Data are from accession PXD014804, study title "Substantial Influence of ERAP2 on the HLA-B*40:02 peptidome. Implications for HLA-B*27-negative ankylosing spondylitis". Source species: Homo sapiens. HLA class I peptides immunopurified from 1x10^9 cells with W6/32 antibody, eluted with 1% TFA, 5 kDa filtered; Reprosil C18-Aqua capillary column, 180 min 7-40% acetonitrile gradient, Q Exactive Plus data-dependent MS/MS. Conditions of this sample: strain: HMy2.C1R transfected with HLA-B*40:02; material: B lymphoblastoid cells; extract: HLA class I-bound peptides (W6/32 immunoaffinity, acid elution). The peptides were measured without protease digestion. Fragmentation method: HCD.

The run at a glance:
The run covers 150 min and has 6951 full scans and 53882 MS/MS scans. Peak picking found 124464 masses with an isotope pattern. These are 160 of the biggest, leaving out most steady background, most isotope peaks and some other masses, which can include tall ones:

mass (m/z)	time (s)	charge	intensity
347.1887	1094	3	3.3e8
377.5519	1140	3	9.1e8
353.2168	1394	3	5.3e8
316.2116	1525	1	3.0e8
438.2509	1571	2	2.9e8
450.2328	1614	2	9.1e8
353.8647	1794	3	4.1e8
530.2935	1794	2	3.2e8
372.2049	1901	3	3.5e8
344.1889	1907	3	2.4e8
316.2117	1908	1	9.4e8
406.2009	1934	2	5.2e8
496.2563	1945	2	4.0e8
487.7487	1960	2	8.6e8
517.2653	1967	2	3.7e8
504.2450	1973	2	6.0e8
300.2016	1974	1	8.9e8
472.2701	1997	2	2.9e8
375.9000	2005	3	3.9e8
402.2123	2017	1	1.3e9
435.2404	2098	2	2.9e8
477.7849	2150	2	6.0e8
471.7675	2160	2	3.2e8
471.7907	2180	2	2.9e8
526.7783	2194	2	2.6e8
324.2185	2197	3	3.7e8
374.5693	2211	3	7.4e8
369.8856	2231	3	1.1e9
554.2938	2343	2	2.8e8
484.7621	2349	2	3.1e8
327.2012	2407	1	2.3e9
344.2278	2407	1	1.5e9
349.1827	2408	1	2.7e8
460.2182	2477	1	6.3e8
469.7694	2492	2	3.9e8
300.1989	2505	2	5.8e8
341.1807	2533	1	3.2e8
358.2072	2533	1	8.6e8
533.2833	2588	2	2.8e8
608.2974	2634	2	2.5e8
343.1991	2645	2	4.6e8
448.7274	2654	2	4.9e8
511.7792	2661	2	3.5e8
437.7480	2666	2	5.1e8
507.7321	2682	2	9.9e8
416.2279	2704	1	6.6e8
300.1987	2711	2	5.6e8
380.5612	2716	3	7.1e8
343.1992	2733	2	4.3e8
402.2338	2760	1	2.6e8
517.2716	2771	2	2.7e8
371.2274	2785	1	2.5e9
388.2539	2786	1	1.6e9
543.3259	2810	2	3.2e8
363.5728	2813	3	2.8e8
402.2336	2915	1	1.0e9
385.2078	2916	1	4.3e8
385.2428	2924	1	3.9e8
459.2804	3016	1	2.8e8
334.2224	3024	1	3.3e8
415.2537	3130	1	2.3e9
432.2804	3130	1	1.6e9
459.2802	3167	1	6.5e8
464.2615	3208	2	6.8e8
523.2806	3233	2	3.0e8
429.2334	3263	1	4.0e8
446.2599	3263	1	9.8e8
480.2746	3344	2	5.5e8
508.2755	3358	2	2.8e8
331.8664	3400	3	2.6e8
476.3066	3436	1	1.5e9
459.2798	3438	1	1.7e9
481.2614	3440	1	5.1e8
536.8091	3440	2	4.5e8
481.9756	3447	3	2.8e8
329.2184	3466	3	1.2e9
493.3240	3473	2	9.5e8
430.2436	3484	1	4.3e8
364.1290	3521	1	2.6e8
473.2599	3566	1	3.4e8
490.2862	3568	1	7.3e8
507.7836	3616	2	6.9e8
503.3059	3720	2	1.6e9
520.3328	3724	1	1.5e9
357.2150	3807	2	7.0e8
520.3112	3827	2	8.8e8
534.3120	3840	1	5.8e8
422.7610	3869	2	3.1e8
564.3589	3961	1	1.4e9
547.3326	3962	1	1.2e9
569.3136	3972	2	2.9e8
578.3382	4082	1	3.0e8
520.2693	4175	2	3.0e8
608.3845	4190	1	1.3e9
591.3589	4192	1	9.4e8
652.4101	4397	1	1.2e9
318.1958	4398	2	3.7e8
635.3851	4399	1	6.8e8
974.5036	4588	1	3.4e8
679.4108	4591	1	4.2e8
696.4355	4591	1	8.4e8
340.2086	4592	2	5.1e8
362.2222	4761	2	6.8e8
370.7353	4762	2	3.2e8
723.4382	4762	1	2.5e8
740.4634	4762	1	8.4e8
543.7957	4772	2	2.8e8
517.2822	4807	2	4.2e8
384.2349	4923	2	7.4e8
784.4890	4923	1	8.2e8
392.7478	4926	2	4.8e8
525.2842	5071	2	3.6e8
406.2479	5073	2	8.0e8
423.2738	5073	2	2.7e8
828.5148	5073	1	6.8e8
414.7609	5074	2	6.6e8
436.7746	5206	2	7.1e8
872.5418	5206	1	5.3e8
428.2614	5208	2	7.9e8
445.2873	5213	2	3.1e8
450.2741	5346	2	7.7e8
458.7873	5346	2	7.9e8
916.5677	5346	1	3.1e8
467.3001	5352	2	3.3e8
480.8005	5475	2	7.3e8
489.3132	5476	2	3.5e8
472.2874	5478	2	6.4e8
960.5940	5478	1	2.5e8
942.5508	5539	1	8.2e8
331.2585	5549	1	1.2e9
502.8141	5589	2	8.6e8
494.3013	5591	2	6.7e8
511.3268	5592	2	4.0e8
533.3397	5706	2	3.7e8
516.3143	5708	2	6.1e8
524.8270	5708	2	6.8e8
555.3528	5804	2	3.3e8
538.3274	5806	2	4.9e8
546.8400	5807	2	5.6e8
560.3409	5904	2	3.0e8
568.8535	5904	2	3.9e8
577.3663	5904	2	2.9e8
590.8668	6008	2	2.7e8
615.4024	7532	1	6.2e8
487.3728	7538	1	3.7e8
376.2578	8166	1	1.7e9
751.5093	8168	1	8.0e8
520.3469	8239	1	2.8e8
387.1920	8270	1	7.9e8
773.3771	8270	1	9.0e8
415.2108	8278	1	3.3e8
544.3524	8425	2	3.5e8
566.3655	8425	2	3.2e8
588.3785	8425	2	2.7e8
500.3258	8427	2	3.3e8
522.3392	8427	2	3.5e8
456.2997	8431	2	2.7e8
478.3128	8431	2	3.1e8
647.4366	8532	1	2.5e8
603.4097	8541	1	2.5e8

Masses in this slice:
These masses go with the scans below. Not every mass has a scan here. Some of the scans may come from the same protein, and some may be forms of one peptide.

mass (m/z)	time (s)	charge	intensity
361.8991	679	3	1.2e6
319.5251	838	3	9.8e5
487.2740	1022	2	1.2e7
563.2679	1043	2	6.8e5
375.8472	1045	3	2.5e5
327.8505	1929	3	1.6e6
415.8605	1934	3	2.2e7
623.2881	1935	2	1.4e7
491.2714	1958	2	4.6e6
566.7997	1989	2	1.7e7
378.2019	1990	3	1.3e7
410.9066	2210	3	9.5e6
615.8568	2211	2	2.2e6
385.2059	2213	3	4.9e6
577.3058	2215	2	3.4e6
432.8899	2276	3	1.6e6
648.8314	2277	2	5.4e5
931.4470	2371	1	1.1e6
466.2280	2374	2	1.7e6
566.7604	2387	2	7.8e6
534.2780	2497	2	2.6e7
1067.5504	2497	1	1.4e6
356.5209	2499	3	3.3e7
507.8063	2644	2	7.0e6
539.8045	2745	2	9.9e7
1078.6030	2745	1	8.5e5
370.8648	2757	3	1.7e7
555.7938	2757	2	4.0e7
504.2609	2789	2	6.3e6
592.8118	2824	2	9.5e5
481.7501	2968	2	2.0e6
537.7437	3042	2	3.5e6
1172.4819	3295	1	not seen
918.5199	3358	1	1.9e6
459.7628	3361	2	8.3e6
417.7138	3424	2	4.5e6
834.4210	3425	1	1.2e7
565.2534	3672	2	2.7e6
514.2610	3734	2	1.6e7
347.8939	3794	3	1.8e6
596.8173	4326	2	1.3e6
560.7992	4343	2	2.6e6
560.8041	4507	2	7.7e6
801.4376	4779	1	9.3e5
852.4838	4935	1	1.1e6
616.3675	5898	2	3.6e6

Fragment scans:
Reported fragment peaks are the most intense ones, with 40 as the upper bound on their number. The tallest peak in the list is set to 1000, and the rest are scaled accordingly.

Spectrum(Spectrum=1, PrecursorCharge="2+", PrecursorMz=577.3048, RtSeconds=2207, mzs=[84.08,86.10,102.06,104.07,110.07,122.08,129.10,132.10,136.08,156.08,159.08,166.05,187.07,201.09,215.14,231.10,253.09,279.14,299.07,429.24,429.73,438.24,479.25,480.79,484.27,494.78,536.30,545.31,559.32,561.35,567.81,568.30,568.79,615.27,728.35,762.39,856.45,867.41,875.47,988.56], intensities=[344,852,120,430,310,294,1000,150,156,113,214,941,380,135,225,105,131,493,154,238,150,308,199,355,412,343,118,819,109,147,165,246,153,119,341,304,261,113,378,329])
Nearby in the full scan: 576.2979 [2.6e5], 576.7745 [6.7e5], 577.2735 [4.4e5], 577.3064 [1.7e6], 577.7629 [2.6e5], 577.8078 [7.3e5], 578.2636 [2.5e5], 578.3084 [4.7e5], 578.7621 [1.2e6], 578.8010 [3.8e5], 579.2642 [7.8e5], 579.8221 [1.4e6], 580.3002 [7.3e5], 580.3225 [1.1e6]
Rank 1: GEYRQKLLM(+15.99) 0.98
Matched peaks: 84.08 imm K-NH3 | 86.10 imm L/I | 102.06 imm E | 136.08 imm Y | 159.08 a2 | 166.05 y1 | 187.07 b2 | 215.14 y2-CH4SO | 279.14 y2 | 429.24 b7-H2O^2+ | 438.24 b7^2+ | 484.27 y7^2+ | 494.78 b8^2+ | 545.31 prec-CH4SO^2+ | 568.30 prec-H2O^2+ | 568.79 prec-NH3^2+ | 762.39 b6 | 875.47 b7 | 988.56 b8

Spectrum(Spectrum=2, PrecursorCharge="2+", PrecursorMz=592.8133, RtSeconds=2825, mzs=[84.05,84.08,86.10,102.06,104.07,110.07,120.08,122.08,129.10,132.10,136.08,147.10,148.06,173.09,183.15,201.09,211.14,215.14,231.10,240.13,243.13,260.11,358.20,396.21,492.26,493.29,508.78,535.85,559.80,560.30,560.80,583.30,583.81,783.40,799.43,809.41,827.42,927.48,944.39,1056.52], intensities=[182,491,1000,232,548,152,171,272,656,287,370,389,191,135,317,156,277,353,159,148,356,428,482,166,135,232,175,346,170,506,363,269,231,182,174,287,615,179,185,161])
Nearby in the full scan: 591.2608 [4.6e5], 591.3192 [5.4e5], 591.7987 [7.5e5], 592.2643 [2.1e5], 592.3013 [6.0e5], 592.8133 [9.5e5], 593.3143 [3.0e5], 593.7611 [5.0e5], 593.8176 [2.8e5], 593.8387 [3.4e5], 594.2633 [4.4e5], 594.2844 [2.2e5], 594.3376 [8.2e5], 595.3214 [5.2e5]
Rank 1: KLSQGSPEPIE 0.75
Matched peaks: 84.05 imm E-H2O | 84.08 imm K-NH3 | 86.10 imm L/I | 102.06 imm E | 148.06 y1 | 243.13 y2-H2O | 358.20 y3 | 583.81 prec-H2O^2+ | 799.43 a8 | 809.41 b8-H2O | 827.42 b8 | 1056.52 y10

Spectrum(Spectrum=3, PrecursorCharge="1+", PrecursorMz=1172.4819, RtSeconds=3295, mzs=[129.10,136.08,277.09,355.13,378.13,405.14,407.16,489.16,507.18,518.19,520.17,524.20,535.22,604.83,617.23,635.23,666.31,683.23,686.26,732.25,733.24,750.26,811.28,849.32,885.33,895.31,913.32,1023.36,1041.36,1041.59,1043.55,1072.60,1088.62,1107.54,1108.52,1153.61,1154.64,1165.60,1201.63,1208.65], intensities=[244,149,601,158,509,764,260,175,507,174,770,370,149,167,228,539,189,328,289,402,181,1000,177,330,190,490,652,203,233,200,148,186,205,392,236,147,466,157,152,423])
Rank 1: TEM(+15.99)EQDYQL 0.99
Matched peaks: 136.08 imm Y | 378.13 b3 | 405.14 internal M(+15.99)EQ | 407.16 internal QDY | 489.16 b4-H2O | 507.18 b4 | 520.17 internal M(+15.99)EQD | 617.23 b5-H2O | 635.23 b5 | 666.31 y5 | 686.26 b6-CH4SO | 732.25 b6-H2O | 733.24 b6-NH3 | 750.26 b6 | 849.32 b7-CH4SO | 885.33 a7 | 895.31 b7-H2O | 913.32 b7 | 1023.36 b8-H2O

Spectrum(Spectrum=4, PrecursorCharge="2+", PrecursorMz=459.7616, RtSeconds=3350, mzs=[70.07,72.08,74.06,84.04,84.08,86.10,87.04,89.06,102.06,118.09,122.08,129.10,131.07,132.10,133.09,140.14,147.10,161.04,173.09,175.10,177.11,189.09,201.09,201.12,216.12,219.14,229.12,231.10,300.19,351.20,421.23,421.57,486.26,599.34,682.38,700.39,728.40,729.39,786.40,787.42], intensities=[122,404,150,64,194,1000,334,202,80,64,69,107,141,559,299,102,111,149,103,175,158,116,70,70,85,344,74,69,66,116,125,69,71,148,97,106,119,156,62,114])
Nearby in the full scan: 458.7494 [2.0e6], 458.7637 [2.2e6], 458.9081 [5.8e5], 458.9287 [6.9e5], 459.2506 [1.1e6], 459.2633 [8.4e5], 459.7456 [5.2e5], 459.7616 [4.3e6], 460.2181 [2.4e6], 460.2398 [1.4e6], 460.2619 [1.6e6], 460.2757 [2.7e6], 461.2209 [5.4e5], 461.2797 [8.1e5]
Rank 1: KEVEITSL 0.85; alternatively KDEIITSL 0.10
Matched peaks for the leading candidate: 72.08 imm V | 74.06 imm T | 84.04 imm E-H2O | 84.08 imm K-NH3 | 86.10 imm L/I | 102.06 imm E | 132.10 y1 | 189.09 internal TS | 201.12 y2-H2O | 219.14 y2 | 229.12 internal EV | 486.26 b4 | 599.34 b5 | 682.38 b6-H2O | 700.39 b6 | 787.42 b7

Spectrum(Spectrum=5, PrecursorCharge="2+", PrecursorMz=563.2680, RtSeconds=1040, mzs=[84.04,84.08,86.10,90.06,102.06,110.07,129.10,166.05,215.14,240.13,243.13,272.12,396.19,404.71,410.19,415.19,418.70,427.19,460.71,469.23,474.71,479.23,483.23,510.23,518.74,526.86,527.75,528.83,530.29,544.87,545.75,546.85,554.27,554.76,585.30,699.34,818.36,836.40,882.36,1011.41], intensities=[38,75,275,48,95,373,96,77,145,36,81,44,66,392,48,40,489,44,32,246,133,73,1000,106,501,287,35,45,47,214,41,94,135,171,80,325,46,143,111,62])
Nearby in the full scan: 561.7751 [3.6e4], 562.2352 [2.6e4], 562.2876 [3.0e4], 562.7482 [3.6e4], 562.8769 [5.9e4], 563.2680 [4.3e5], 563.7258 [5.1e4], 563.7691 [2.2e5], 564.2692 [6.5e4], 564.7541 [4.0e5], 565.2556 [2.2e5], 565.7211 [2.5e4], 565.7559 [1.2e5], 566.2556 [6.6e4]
Rank 1: REIGENHEAA 0.99
Matched peaks: 84.04 imm E-H2O | 86.10 imm L/I | 90.06 y1 | 102.06 imm E | 110.07 imm H | 215.14 internal EI-CO | 243.13 internal EI | 272.12 y3-H2O | 410.19 b7-NH3^2+ | 418.70 b7^2+ | 427.19 y4 | 474.71 b8-NH3^2+ | 483.23 b8^2+ | 510.23 b9-NH3^2+ | 518.74 b9^2+ | 554.27 prec-H2O^2+ | 554.76 prec-NH3^2+ | 585.30 b5 | 699.34 b6 | 836.40 b7

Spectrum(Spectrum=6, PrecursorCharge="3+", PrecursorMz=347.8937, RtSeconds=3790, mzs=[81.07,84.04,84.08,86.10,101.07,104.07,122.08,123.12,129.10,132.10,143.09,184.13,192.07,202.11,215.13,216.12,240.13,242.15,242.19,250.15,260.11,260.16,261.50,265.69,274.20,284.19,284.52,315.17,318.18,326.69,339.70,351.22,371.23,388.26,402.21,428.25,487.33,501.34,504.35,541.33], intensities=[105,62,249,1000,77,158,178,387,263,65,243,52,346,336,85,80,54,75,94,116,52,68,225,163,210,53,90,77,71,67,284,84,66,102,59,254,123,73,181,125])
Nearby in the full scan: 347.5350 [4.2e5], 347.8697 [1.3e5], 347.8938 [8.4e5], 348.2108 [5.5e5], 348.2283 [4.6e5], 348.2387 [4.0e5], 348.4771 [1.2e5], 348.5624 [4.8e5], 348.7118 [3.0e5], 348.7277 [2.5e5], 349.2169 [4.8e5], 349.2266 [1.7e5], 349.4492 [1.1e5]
Rank 1: KEIGLLKQL 0.95
Matched peaks: 84.04 imm E-H2O | 84.08 imm K-NH3 | 86.10 imm L/I | 101.07 imm Q | 132.10 y1 | 240.13 b2-H2O | 242.15 y2-H2O | 260.16 y2 | 371.23 b3 | 388.26 y3 | 428.25 b4 | 501.34 y4 | 541.33 b5

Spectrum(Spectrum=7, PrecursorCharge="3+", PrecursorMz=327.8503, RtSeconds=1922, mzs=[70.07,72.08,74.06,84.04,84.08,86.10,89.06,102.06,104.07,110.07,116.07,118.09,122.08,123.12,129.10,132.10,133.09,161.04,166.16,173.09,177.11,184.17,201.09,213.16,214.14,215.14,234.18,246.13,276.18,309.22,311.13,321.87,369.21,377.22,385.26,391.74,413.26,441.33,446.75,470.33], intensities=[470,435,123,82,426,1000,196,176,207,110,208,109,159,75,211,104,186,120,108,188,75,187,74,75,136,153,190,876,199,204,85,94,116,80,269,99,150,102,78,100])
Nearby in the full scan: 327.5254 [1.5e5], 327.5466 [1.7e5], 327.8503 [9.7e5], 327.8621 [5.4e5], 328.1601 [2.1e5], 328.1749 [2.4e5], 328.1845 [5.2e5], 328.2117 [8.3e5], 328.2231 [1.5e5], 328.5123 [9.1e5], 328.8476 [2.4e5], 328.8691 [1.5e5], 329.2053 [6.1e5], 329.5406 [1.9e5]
Rank 1: AELEKAHLA 0.35
Matched peaks: 84.04 imm E-H2O | 84.08 imm K-NH3 | 86.10 imm L/I | 102.06 imm E | 110.07 imm H | 173.09 a2 | 201.09 b2 | 446.75 b8^2+

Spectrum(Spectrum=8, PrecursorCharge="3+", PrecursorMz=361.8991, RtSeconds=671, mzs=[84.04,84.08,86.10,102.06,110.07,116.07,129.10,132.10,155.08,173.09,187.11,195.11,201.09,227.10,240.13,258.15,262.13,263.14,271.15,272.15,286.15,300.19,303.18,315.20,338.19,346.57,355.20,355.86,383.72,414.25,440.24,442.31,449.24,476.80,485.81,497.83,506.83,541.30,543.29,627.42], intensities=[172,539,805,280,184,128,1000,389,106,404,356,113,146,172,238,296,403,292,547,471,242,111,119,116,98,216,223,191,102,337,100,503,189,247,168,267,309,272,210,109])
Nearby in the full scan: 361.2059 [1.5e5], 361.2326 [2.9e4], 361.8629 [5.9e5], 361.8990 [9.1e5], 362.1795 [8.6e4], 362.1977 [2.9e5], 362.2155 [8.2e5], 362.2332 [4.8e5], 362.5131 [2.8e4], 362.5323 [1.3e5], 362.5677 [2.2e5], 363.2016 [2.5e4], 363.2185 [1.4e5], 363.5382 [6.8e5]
Rank 1: AEKKAKKPAL 0.90
Matched peaks: 84.04 imm E-H2O | 84.08 imm K-NH3 | 86.10 imm L/I | 102.06 imm E | 132.10 y1 | 173.09 a2 | 201.09 b2 | 300.19 y3 | 442.31 y8^2+ | 476.80 b9^2+ | 497.83 y9-H2O^2+ | 506.83 y9^2+ | 627.42 y6

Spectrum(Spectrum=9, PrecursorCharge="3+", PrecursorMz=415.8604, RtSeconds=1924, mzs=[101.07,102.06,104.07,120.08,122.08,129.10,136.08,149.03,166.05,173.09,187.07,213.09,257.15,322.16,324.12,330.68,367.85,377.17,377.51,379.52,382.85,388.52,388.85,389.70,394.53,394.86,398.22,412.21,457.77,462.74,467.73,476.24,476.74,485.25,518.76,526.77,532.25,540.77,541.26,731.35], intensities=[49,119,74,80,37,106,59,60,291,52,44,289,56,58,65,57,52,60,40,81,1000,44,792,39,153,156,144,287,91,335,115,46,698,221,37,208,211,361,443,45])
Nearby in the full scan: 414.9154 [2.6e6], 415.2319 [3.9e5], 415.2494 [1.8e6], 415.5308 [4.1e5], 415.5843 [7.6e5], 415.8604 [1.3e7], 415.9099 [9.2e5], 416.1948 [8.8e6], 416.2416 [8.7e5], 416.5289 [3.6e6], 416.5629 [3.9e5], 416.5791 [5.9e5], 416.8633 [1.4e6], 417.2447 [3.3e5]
Rank 1: AERRFYEQM(+15.99) 0.99
Matched peaks: 101.07 imm Q | 102.06 imm E | 120.08 imm F | 136.08 imm Y | 166.05 y1 | 173.09 a2 | 257.15 b4^2+ | 330.68 b5^2+ | 394.53 prec-CH4SO^3+ | 394.86 prec-CH4SO^3+ M+1 | 412.21 b6^2+ | 467.73 b7-H2O^2+ | 476.74 b7^2+ | 532.25 b8-NH3^2+ | 540.77 b8^2+ | 541.26 b8^2+ M+1

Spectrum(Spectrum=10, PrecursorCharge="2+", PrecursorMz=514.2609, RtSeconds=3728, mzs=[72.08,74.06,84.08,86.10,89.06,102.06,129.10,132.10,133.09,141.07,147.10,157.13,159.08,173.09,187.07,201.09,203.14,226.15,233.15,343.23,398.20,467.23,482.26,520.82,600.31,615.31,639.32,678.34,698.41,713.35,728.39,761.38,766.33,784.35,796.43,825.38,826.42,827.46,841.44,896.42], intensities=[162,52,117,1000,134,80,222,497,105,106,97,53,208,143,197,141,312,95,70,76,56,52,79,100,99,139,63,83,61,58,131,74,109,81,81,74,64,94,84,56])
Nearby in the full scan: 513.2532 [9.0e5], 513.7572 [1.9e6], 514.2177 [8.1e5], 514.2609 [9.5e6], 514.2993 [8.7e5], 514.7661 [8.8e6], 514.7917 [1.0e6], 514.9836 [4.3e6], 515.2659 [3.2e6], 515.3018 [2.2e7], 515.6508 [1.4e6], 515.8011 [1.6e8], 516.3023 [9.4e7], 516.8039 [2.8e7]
Rank 1: GESKYLM(+15.99)AL 0.99
Matched peaks: 84.08 imm K-NH3 | 86.10 imm L/I | 102.06 imm E | 132.10 y1 | 159.08 a2 | 187.07 b2 | 203.14 y2 | 482.26 prec-CH4SO^2+ | 678.34 b6 | 761.38 b7-CH4SO | 825.38 b7 | 841.44 y7 | 896.42 b8

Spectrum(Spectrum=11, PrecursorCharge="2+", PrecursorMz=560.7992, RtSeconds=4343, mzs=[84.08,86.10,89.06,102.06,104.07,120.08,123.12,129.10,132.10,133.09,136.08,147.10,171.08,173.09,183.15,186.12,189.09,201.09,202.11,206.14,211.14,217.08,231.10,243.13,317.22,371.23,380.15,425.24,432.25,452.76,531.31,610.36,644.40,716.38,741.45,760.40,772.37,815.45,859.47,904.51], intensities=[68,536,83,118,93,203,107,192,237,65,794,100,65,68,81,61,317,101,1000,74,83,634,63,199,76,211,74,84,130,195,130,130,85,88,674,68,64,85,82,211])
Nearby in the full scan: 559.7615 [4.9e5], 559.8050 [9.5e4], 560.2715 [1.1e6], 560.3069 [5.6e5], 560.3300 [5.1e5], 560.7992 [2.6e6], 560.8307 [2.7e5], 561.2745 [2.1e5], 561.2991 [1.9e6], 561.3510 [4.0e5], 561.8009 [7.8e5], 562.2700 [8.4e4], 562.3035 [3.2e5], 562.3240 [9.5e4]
Rank 1: SEYPIVDGKL 0.99
Matched peaks: 84.08 imm K-NH3 | 86.10 imm L/I | 102.06 imm E | 132.10 y1 | 136.08 imm Y | 183.15 internal PI-CO | 186.12 internal GK | 189.09 a2 | 211.14 internal PI | 217.08 b2 | 317.22 y3 | 371.23 y7^2+ | 380.15 b3 | 425.24 internal PIVD | 432.25 y4 | 452.76 y8^2+ | 531.31 y5 | 610.36 internal PIVDGK | 644.40 y6 | 741.45 y7 | 904.51 y8

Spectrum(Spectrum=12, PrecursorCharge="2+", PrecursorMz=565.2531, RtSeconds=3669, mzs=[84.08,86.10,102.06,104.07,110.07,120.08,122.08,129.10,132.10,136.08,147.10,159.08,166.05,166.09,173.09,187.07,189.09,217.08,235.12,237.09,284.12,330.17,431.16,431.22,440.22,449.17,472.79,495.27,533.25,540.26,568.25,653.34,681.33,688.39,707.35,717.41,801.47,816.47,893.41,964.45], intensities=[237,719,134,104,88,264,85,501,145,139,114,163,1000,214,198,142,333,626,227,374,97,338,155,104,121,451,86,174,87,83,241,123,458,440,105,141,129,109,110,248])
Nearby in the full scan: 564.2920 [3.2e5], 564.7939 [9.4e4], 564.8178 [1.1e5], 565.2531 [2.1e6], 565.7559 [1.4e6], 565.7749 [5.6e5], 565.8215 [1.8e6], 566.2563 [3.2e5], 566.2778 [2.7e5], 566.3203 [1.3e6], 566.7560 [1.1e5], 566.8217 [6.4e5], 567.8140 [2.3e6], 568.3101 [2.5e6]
Rank 1: GEPHFLPDAM(+15.99) 0.99
Matched peaks: 86.10 imm L/I | 102.06 imm E | 110.07 imm H | 120.08 imm F | 159.08 a2 | 166.05 y1 | 173.09 y2-CH4SO | 187.07 b2 | 235.12 internal PH | 237.09 y2 | 284.12 b3 | 431.16 y4-H2O | 449.17 y4 | 495.27 internal PHFL | 533.25 prec-CH4SO^2+ | 540.26 a5 | 568.25 b5 | 653.34 a6 | 681.33 b6 | 707.35 internal PHFLPD | 893.41 b8 | 964.45 b9

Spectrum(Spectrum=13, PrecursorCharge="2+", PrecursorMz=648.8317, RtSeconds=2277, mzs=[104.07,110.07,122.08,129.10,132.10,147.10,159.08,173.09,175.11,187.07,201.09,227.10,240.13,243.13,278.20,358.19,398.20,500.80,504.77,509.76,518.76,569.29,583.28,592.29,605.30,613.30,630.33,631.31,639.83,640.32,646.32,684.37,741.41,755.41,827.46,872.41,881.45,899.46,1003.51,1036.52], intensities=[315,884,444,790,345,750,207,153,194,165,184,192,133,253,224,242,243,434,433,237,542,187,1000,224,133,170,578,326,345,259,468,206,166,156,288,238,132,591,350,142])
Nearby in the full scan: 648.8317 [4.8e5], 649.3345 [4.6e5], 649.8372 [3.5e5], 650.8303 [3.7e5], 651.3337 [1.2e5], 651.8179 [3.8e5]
Rank 1: AEREVVAGSHEL 0.99
Matched peaks: 110.07 imm H | 132.10 y1 | 173.09 a2 | 201.09 b2 | 243.13 y2-H2O | 398.20 y3 | 509.76 b10-H2O^2+ | 518.76 b10^2+ | 583.28 b11^2+ | 639.83 prec-H2O^2+ | 640.32 prec-NH3^2+ | 684.37 b6 | 755.41 b7 | 881.45 b9-H2O | 899.46 b9 | 1036.52 b10

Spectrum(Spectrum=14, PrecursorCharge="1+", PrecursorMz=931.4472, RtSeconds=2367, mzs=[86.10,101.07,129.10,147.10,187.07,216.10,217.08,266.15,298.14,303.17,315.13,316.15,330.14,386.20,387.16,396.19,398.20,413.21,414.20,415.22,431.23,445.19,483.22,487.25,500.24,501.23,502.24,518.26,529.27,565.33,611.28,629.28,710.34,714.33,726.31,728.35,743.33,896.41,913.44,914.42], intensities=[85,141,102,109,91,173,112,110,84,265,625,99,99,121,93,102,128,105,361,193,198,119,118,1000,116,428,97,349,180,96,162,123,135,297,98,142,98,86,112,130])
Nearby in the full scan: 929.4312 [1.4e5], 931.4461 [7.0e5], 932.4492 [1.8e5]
Rank 1: GEQVSQNGL 0.99
Matched peaks: 86.10 imm L/I | 101.07 imm Q | 187.07 b2 | 216.10 internal SQ | 303.17 y3 | 315.13 b3 | 330.14 internal SQN | 386.20 a4 | 387.16 internal SQNG | 396.19 b4-H2O | 413.21 y4-H2O | 414.20 b4 | 431.23 y4 | 483.22 b5-H2O | 500.24 y5-H2O | 501.23 b5 | 518.26 y5 | 611.28 b6-H2O | 629.28 b6 | 726.31 b7-NH3 | 743.33 b7 | 913.44 prec-H2O | 914.42 prec-NH3

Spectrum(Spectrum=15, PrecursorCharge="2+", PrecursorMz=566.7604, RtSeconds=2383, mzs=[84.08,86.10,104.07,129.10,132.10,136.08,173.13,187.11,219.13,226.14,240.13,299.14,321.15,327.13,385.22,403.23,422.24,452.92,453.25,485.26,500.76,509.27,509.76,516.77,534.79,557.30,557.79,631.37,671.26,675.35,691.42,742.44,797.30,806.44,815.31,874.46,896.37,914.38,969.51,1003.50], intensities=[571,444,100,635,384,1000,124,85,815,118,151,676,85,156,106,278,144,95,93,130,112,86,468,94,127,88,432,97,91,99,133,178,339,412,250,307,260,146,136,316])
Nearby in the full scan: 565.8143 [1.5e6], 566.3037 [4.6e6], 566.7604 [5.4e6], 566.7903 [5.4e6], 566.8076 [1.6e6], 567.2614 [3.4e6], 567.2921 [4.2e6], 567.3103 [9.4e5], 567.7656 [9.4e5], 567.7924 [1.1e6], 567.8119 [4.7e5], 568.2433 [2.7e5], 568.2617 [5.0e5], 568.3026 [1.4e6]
Rank 1: SEHSTEGSVSL 0.85
Matched peaks: 86.10 imm L/I | 132.10 y1 | 219.13 y2 | 327.13 b6-H2O^2+ | 671.26 b6 | 797.30 b8-H2O | 815.31 b8 | 896.37 b9-H2O | 914.38 b9

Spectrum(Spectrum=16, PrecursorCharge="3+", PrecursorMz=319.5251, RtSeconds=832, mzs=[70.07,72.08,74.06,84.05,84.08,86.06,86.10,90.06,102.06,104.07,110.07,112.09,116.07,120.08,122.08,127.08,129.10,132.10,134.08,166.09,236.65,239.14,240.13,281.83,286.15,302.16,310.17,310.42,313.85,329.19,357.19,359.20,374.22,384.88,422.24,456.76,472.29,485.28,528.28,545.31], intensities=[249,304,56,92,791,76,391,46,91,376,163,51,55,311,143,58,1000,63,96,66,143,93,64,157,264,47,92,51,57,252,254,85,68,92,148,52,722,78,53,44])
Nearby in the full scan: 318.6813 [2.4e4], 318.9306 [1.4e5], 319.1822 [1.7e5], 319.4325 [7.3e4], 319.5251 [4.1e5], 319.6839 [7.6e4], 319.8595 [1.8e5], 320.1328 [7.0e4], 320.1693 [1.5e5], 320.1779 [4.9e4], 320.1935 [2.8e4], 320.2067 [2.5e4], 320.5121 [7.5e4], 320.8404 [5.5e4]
Rank 1: REAKPRSL 0.98
Matched peaks: 70.07 imm P | 84.05 imm E-H2O | 84.08 imm K-NH3 | 86.10 imm L/I | 102.06 imm E | 112.09 imm R-NH3 | 132.10 y1 | 236.65 y4^2+ | 286.15 b2 | 313.85 prec-NH3^3+ | 329.19 a3 | 357.19 b3 | 472.29 y4 | 485.28 b4

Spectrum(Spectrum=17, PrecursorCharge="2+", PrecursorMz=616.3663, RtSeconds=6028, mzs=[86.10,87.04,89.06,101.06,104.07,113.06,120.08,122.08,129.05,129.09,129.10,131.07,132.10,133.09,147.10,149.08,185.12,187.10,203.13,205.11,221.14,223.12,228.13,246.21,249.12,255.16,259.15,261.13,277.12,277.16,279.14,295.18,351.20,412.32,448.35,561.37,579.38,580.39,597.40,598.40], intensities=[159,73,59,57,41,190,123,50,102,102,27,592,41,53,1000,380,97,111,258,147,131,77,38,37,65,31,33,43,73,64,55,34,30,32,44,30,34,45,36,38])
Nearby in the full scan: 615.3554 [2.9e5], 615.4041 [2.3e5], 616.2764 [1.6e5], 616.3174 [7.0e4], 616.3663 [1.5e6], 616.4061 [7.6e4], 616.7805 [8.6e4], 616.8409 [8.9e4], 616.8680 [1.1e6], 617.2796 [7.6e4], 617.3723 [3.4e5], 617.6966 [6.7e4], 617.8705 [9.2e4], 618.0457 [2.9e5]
Rank 1: unidentified

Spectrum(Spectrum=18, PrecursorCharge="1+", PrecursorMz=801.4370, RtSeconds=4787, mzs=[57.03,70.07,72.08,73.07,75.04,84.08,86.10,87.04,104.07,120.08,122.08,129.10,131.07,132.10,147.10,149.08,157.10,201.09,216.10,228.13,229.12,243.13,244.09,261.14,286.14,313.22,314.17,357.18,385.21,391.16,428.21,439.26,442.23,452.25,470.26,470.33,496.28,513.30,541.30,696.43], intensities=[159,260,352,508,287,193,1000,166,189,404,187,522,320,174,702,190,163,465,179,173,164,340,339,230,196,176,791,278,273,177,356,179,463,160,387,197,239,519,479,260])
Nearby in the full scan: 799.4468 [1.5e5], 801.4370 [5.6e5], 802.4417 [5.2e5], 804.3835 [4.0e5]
Rank 1: AELAGVEI 0.99
Matched peaks: 72.08 imm V | 86.10 imm L/I | 132.10 y1 | 201.09 b2 | 228.13 internal AGV | 243.13 y2-H2O | 261.14 y2 | 286.14 internal GVE | 314.17 b3 | 357.18 internal AGVE | 385.21 b4 | 442.23 b5 | 470.26 y5-H2O | 513.30 a6 | 541.30 b6

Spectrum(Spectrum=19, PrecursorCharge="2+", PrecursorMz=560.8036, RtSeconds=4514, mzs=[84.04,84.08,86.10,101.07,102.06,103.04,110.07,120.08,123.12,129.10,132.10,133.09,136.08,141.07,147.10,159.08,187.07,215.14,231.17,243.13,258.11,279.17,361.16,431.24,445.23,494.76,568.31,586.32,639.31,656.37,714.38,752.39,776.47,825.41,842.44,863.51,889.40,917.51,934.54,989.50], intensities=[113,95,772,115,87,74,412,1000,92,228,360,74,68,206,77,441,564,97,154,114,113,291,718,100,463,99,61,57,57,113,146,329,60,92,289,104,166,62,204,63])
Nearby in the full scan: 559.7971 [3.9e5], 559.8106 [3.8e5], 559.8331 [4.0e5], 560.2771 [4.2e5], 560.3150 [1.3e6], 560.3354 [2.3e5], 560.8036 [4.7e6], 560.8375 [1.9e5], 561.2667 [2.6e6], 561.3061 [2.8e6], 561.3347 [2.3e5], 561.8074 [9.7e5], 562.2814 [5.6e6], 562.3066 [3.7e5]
Rank 1: GEASKLQQFL 0.99
Matched peaks: 84.04 imm E-H2O | 84.08 imm K-NH3 | 86.10 imm L/I | 101.07 imm Q | 102.06 imm E | 120.08 imm F | 132.10 y1 | 159.08 a2 | 187.07 b2 | 258.11 b3 | 279.17 y2 | 568.31 b6-H2O | 586.32 b6 | 714.38 b7 | 776.47 y6 | 825.41 b8-NH3 | 842.44 b8 | 863.51 y7 | 917.51 y8-NH3 | 934.54 y8 | 989.50 b9

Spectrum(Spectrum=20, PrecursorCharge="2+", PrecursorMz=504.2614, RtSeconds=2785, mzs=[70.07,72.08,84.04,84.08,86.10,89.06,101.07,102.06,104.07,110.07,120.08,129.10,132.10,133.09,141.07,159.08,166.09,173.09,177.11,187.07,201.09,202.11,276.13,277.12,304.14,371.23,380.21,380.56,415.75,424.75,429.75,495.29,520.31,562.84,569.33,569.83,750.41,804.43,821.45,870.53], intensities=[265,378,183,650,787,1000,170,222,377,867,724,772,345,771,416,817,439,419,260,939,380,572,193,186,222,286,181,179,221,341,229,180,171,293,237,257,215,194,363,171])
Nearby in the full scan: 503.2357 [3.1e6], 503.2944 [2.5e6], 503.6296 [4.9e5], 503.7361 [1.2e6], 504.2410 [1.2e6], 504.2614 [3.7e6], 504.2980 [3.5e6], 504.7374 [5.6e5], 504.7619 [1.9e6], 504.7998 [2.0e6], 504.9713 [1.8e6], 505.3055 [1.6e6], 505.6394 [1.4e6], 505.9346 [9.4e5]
Compared with scan 19, this peptide measures about 113.08 Da lighter. The peaks in common include that scan's b2. Moved by the same mass: that scan's y2 to 166.09 (y1 here), y7 to 750.41 (y6 here), y8 to 821.45 (y7 here).
Rank 1: GEASKLQQF 0.90
Matched peaks: 84.04 imm E-H2O | 84.08 imm K-NH3 | 86.10 imm L/I | 101.07 imm Q | 102.06 imm E | 120.08 imm F | 159.08 a2 | 166.09 y1 | 187.07 b2 | 276.13 y2-H2O | 277.12 y2-NH3 | 750.41 y6 | 804.43 y7-NH3 | 821.45 y7

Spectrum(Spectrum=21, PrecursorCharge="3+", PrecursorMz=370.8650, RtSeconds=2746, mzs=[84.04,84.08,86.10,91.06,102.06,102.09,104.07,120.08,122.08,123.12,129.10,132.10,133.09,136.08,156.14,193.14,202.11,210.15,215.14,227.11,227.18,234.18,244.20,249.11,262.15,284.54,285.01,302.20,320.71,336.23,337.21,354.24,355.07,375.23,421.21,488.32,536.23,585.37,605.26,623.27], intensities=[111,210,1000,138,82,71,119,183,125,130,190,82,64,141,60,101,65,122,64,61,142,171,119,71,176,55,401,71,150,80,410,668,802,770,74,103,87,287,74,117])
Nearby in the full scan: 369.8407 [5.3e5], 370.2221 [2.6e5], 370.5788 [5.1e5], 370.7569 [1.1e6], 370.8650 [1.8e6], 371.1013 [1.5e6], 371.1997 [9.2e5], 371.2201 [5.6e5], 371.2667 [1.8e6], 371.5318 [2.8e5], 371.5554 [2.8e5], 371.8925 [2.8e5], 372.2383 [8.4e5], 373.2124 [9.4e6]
Rank 1: KEYDSISRL 0.99
Matched peaks: 84.04 imm E-H2O | 84.08 imm K-NH3 | 86.10 imm L/I | 102.06 imm E | 132.10 y1 | 136.08 imm Y | 375.23 y3 | 421.21 b3 | 488.32 y4 | 536.23 b4 | 605.26 b5-H2O | 623.27 b5

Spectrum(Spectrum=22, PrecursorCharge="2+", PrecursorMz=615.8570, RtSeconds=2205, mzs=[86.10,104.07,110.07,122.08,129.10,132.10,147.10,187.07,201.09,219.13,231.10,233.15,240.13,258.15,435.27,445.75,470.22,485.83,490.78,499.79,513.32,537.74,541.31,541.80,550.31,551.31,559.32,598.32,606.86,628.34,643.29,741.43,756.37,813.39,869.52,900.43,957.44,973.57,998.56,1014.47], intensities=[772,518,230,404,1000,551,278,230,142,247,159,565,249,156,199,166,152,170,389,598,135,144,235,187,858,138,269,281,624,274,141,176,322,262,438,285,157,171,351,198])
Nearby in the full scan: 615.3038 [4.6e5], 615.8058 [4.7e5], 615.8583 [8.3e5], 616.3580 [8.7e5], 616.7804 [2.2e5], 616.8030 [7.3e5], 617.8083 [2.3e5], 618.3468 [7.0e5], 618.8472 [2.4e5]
Rank 1: KEVRDLKETL 0.99
Matched peaks: 86.10 imm L/I | 132.10 y1 | 231.10 internal ET | 233.15 y2 | 240.13 b2-H2O | 258.15 b2 | 435.27 b7^2+ | 490.78 b8-H2O^2+ | 499.79 b8^2+ | 513.32 b4 | 541.31 b9-H2O^2+ | 550.31 b9^2+ | 606.86 prec-H2O^2+ | 628.34 b5 | 741.43 b6 | 869.52 b7 | 973.57 y8 | 998.56 b8

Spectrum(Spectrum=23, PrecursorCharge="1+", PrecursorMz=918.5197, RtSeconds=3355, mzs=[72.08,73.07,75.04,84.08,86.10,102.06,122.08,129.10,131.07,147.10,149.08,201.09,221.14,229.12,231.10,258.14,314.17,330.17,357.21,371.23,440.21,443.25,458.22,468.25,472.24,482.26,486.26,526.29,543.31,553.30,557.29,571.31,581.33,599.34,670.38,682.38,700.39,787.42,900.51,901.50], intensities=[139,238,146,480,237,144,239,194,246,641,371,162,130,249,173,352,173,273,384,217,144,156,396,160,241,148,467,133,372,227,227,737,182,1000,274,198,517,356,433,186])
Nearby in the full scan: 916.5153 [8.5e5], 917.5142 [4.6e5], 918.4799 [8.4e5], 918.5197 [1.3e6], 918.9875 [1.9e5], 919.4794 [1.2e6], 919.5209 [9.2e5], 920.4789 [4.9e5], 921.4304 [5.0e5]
The same neutral mass as scan 4, in a different charge state and at about the same time. Shared peaks include scan 4's b4, b5, b6 and b7.
Rank 1: KEVEITSL 0.85
Matched peaks: 72.08 imm V | 84.08 imm K-NH3 | 86.10 imm L/I | 258.14 b2 | 357.21 b3 | 443.25 internal VEIT | 468.25 b4-H2O | 486.26 b4 | 581.33 b5-H2O | 599.34 b5 | 682.38 b6-H2O | 700.39 b6 | 787.42 b7 | 900.51 prec-H2O

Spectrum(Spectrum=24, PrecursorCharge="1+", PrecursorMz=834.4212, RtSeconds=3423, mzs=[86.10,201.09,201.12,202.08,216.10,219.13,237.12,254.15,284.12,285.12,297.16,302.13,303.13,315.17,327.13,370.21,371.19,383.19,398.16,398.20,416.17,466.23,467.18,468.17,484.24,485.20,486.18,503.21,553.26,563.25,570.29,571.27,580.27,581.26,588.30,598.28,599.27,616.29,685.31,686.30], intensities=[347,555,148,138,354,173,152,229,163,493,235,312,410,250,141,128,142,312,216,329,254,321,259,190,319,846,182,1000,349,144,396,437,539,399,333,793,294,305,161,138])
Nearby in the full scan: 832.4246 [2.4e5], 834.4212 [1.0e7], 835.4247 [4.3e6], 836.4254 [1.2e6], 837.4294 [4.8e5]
Rank 1: AETNSISL 0.99
Matched peaks: 86.10 imm L/I | 201.09 b2 | 201.12 y2-H2O | 202.08 internal NS | 216.10 internal TN | 219.13 y2 | 285.12 internal TNS-H2O | 297.16 internal NSI-H2O | 302.13 b3 | 303.13 internal TNS | 315.17 internal NSI | 398.16 b4-H2O | 485.20 b5-H2O | 486.18 b5-NH3 | 503.21 b5 | 588.30 a6 | 598.28 b6-H2O | 599.27 b6-NH3 | 616.29 b6 | 685.31 b7-H2O | 686.30 b7-NH3

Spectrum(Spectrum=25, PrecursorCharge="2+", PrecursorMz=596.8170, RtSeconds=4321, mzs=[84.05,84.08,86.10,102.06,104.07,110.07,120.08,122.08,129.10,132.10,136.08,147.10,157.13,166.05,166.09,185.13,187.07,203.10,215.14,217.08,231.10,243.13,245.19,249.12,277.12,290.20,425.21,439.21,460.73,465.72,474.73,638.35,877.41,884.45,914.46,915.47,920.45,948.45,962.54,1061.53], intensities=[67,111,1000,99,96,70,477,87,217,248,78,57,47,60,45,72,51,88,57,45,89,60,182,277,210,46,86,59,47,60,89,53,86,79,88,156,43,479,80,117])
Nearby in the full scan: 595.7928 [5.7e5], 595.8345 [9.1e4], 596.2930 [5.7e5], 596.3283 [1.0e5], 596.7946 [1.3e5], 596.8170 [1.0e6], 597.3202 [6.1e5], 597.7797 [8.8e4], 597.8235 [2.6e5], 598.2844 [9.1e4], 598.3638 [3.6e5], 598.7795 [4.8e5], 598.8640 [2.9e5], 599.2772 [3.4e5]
Rank 1: TEM(+15.99)ERTLALL 0.90
Matched peaks: 84.05 imm E-H2O | 86.10 imm L/I | 102.06 imm E | 132.10 y1 | 157.13 internal LA-CO | 185.13 internal LA | 203.10 a2 | 215.14 internal TL | 231.10 b2 | 245.19 y2 | 439.21 b7^2+ | 465.72 b8-H2O^2+ | 474.73 b8^2+ | 877.41 b7 | 884.45 b8-CH4SO | 920.45 a8 | 948.45 b8 | 962.54 y8 | 1061.53 b9

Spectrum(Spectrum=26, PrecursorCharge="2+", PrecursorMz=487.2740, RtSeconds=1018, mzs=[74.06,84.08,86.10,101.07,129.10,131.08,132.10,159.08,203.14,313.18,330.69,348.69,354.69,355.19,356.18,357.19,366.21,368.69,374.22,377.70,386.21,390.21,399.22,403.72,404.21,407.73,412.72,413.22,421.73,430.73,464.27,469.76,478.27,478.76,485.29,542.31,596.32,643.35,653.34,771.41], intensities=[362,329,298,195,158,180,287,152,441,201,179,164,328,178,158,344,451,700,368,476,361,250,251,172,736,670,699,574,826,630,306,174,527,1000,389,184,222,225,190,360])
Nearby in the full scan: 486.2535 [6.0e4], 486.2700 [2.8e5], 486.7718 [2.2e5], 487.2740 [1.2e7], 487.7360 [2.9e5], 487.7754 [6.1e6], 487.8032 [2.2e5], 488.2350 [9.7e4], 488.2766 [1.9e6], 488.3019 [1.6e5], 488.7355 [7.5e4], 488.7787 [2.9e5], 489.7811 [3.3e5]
Rank 1: REAKGTQAL 0.99
Matched peaks: 74.06 imm T | 84.08 imm K-NH3 | 86.10 imm L/I | 101.07 imm Q | 131.08 internal GT-CO | 132.10 y1 | 159.08 internal GT | 203.14 y2 | 357.19 b3 | 377.70 b7-NH3^2+ | 386.21 b7^2+ | 412.72 b8-H2O^2+ | 413.22 b8-NH3^2+ | 421.73 b8^2+ | 478.27 prec-H2O^2+ | 478.76 prec-NH3^2+ | 485.29 b4 | 542.31 b5 | 643.35 b6 | 771.41 b7

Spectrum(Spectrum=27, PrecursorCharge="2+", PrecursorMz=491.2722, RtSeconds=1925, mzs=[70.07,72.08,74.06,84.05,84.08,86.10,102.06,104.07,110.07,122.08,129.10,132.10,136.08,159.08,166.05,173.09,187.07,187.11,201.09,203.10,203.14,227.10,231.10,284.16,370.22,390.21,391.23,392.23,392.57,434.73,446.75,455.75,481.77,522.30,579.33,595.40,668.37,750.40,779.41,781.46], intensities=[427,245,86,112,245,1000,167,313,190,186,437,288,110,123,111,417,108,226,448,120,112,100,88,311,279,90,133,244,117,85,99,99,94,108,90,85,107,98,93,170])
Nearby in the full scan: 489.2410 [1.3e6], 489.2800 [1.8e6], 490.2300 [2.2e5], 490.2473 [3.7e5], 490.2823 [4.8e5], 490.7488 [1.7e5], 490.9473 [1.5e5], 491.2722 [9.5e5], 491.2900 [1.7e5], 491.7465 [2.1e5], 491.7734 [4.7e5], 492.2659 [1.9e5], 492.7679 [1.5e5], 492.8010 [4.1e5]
Rank 1: AELEKAHLA 0.99
Matched peaks: 84.05 imm E-H2O | 84.08 imm K-NH3 | 86.10 imm L/I | 102.06 imm E | 110.07 imm H | 173.09 a2 | 201.09 b2 | 203.14 y2 | 390.21 b7^2+ | 391.23 y7^2+ | 446.75 b8^2+ | 455.75 y8^2+ | 522.30 y5-NH3 | 668.37 y6 | 779.41 b7 | 781.46 y7

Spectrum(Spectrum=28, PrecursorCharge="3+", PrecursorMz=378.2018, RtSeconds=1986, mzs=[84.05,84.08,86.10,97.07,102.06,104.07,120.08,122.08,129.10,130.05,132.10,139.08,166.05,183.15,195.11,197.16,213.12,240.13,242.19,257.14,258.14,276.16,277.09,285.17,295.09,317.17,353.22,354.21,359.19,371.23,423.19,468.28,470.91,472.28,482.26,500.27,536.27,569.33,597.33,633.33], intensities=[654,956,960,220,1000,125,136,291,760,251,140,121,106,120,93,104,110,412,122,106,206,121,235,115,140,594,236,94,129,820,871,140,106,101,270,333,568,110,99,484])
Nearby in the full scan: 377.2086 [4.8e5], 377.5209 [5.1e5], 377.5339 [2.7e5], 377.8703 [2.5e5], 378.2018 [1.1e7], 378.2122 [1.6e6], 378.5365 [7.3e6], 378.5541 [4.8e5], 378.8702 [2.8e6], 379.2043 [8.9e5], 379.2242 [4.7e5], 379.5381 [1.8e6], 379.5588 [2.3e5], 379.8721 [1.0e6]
Rank 1: KELEPLKEM(+15.99) 0.99
Matched peaks: 84.05 imm E-H2O | 84.08 imm K-NH3 | 86.10 imm L/I | 102.06 imm E | 166.05 y1 | 240.13 b2-H2O | 242.19 internal LK | 258.14 b2 | 277.09 y2-H2O | 285.17 y5-CH4SO^2+ | 295.09 y2 | 317.17 y5^2+ | 353.22 b3-H2O | 354.21 b3-NH3 | 359.19 y3-CH4SO | 371.23 b3 | 423.19 y3 | 468.28 internal EPLK | 472.28 a4 | 482.26 b4-H2O | 500.27 b4 | 536.27 y4 | 597.33 b5 | 633.33 y5

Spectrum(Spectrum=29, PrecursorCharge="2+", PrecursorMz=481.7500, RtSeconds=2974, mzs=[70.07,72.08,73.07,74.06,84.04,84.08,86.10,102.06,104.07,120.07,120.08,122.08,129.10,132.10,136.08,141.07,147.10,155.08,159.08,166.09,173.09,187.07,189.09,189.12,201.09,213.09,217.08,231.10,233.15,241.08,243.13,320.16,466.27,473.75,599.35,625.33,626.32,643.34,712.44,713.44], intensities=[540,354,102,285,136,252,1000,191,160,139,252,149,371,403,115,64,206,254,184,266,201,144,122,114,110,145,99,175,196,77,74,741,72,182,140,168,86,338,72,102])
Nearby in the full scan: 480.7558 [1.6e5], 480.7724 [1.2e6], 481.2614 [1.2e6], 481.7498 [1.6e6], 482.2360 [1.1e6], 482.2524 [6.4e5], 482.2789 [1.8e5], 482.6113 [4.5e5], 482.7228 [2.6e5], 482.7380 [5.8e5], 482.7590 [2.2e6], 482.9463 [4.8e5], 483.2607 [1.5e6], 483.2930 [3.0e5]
Rank 1: KEQGTVPGF 0.90
Matched peaks: 70.07 imm P | 72.08 imm V | 74.06 imm T | 84.04 imm E-H2O | 84.08 imm K-NH3 | 102.06 imm E | 120.08 imm F | 166.09 y1 | 320.16 y3 | 625.33 b6-H2O | 626.32 b6-NH3 | 643.34 b6

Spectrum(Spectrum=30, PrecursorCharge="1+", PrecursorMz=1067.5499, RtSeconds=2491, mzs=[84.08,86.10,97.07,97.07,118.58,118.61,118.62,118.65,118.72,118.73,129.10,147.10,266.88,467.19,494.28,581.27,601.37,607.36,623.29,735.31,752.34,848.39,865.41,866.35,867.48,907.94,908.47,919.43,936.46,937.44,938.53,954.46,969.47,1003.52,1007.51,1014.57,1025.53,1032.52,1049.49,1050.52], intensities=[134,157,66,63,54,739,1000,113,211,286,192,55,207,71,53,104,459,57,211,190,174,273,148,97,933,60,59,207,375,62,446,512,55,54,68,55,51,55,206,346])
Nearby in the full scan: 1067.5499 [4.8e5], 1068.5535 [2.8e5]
Rank 1: AEHERELAL 0.99
Matched peaks: 86.10 imm L/I | 467.19 b4 | 601.37 y5 | 623.29 b5 | 735.31 b6-NH3 | 752.34 b6 | 848.39 b7-NH3 | 867.48 y7 | 919.43 b8-NH3 | 936.46 b8 | 1050.52 prec-NH3

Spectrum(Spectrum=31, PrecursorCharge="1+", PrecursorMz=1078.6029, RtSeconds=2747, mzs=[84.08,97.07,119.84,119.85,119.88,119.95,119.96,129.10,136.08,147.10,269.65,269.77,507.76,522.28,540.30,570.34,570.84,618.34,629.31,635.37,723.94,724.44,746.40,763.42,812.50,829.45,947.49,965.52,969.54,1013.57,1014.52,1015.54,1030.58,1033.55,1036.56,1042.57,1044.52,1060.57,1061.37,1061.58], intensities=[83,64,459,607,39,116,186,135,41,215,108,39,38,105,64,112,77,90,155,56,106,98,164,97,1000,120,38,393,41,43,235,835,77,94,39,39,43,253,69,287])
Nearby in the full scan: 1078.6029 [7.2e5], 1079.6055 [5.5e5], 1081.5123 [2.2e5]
Rank 1: HEVRIQPSL 0.99
Matched peaks: 522.28 b4 | 540.30 y5-NH3 | 618.34 b5-NH3 | 635.37 b5 | 746.40 b6-NH3 | 763.42 b6 | 812.50 y7 | 947.49 b8 | 1061.58 prec-NH3

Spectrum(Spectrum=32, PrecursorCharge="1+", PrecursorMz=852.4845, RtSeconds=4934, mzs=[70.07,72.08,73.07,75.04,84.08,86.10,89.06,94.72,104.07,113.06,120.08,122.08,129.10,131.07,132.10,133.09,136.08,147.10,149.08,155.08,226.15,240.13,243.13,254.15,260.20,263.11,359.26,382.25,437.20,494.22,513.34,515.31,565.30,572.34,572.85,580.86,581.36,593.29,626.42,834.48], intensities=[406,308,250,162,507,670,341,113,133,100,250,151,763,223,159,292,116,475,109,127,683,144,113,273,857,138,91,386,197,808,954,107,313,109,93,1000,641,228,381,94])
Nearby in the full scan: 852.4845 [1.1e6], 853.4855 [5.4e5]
Rank 1: (-17.03)-QDLPGVKL 0.95
Matched peaks: 70.07 imm P | 72.08 imm V | 84.08 imm K-NH3 | 86.10 imm L/I | 132.10 y1 | 254.15 internal PGV | 260.20 y2 | 359.26 y3 | 382.25 internal PGVK | 437.20 b4 | 494.22 b5 | 513.34 y5 | 565.30 a6 | 593.29 b6 | 626.42 y6 | 834.48 prec-H2O

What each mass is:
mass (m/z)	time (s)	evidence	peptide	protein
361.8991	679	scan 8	AEKKAKKPAL	EEF1D
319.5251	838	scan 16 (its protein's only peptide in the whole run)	REAKPRSL	MARK2 (rests on one peptide)
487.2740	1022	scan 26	REAKGTQAL	DOK3
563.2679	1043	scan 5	REIGENHEAA	SPG11
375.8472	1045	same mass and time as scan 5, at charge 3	REIGENHEAA	SPG11
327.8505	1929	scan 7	AELEKAHLA (only a guess)	VPS39, if the peptide is right
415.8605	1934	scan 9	AERRFYEQM(+15.99)	EEF1D (or a close relative)
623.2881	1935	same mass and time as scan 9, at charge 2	AERRFYEQM(+15.99)	EEF1D (or a close relative)
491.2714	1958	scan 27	AELEKAHLA	VPS39
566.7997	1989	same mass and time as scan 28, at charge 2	KELEPLKEM(+15.99)	MOB3A (or a close relative)
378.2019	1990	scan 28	KELEPLKEM(+15.99)	MOB3A (or a close relative)
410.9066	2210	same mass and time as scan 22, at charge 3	KEVRDLKETL	SPAG5
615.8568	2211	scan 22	KEVRDLKETL	SPAG5
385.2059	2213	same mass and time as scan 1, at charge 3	GEYRQKLLM(+15.99)	VPS39
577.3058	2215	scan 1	GEYRQKLLM(+15.99)	VPS39
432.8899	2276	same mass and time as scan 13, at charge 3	AEREVVAGSHEL	SPTBN1
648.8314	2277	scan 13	AEREVVAGSHEL	SPTBN1
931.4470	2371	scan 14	GEQVSQNGL	SPTBN1
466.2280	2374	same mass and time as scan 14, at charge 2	GEQVSQNGL	SPTBN1
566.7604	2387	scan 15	SEHSTEGSVSL	LARP4
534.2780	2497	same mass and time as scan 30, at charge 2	AEHERELAL	SPTBN1 (or a close relative)
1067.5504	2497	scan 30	AEHERELAL	SPTBN1 (or a close relative)
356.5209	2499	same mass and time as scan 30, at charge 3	AEHERELAL	SPTBN1 (or a close relative)
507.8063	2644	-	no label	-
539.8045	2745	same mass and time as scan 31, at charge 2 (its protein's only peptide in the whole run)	HEVRIQPSL	FBXO38 (rests on one peptide)
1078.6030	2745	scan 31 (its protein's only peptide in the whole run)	HEVRIQPSL	FBXO38 (rests on one peptide)
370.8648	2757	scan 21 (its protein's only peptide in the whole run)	KEYDSISRL	NAPA (rests on one peptide)
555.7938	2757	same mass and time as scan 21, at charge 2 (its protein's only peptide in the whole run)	KEYDSISRL	NAPA (rests on one peptide)
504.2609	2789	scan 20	GEASKLQQF	SPTBN1
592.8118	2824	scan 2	KLSQGSPEPIE (uncertain)	-
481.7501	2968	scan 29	KEQGTVPGF	LTN1
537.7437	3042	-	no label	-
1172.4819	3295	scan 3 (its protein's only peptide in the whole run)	TEM(+15.99)EQDYQL	SRGN (rests on one peptide)
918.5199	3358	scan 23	KEVEITSL	GCC1
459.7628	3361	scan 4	KEVEITSL	GCC1
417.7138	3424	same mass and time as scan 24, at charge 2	AETNSISL	SPAG5
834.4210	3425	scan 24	AETNSISL	SPAG5
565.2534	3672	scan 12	GEPHFLPDAM(+15.99)	YTHDF2
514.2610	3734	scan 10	GESKYLM(+15.99)AL	METAP2
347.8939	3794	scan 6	KEIGLLKQL	NEK6
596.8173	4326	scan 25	TEM(+15.99)ERTLALL	GID8
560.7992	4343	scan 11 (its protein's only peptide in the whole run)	SEYPIVDGKL	HMGCS2 (or a close relative) (rests on one peptide)
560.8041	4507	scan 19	GEASKLQQFL	SPTBN1
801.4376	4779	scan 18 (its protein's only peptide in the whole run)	AELAGVEI	HEMK2 (rests on one peptide)
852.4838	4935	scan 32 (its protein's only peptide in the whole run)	(-17.03)-QDLPGVKL	MRPS12 (rests on one peptide)
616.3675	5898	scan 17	no label	-

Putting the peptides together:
- Scans 1 and 27: 2 peptides of Vam6/Vps39-like protein (VPS39, Q96JC1). These scans cover residues 407-415 and 658-666 of its 886 residues. Scan 7 may belong here too.
- Scans 8 and 9: 2 peptides of Elongation factor 1-delta (EEF1D, P29692). These scans cover residues 21-29 and 183-192 of its 281 residues. 1 of the peptides could also come from a close relative.
- Scans 13, 14, 19, 20 and 30: 5 peptides of Spectrin beta chain, non-erythrocytic 1 (SPTBN1, Q01082). These scans cover residues 402-410, 1059-1068, 1715-1726 and 2124-2132 of its 2364 residues. 1 of the peptides could also come from a close relative.
- Scans 22 and 24: 2 peptides of Sperm-associated antigen 5 (SPAG5, Q96R06). These scans cover residues 153-160 and 794-803 of its 1193 residues.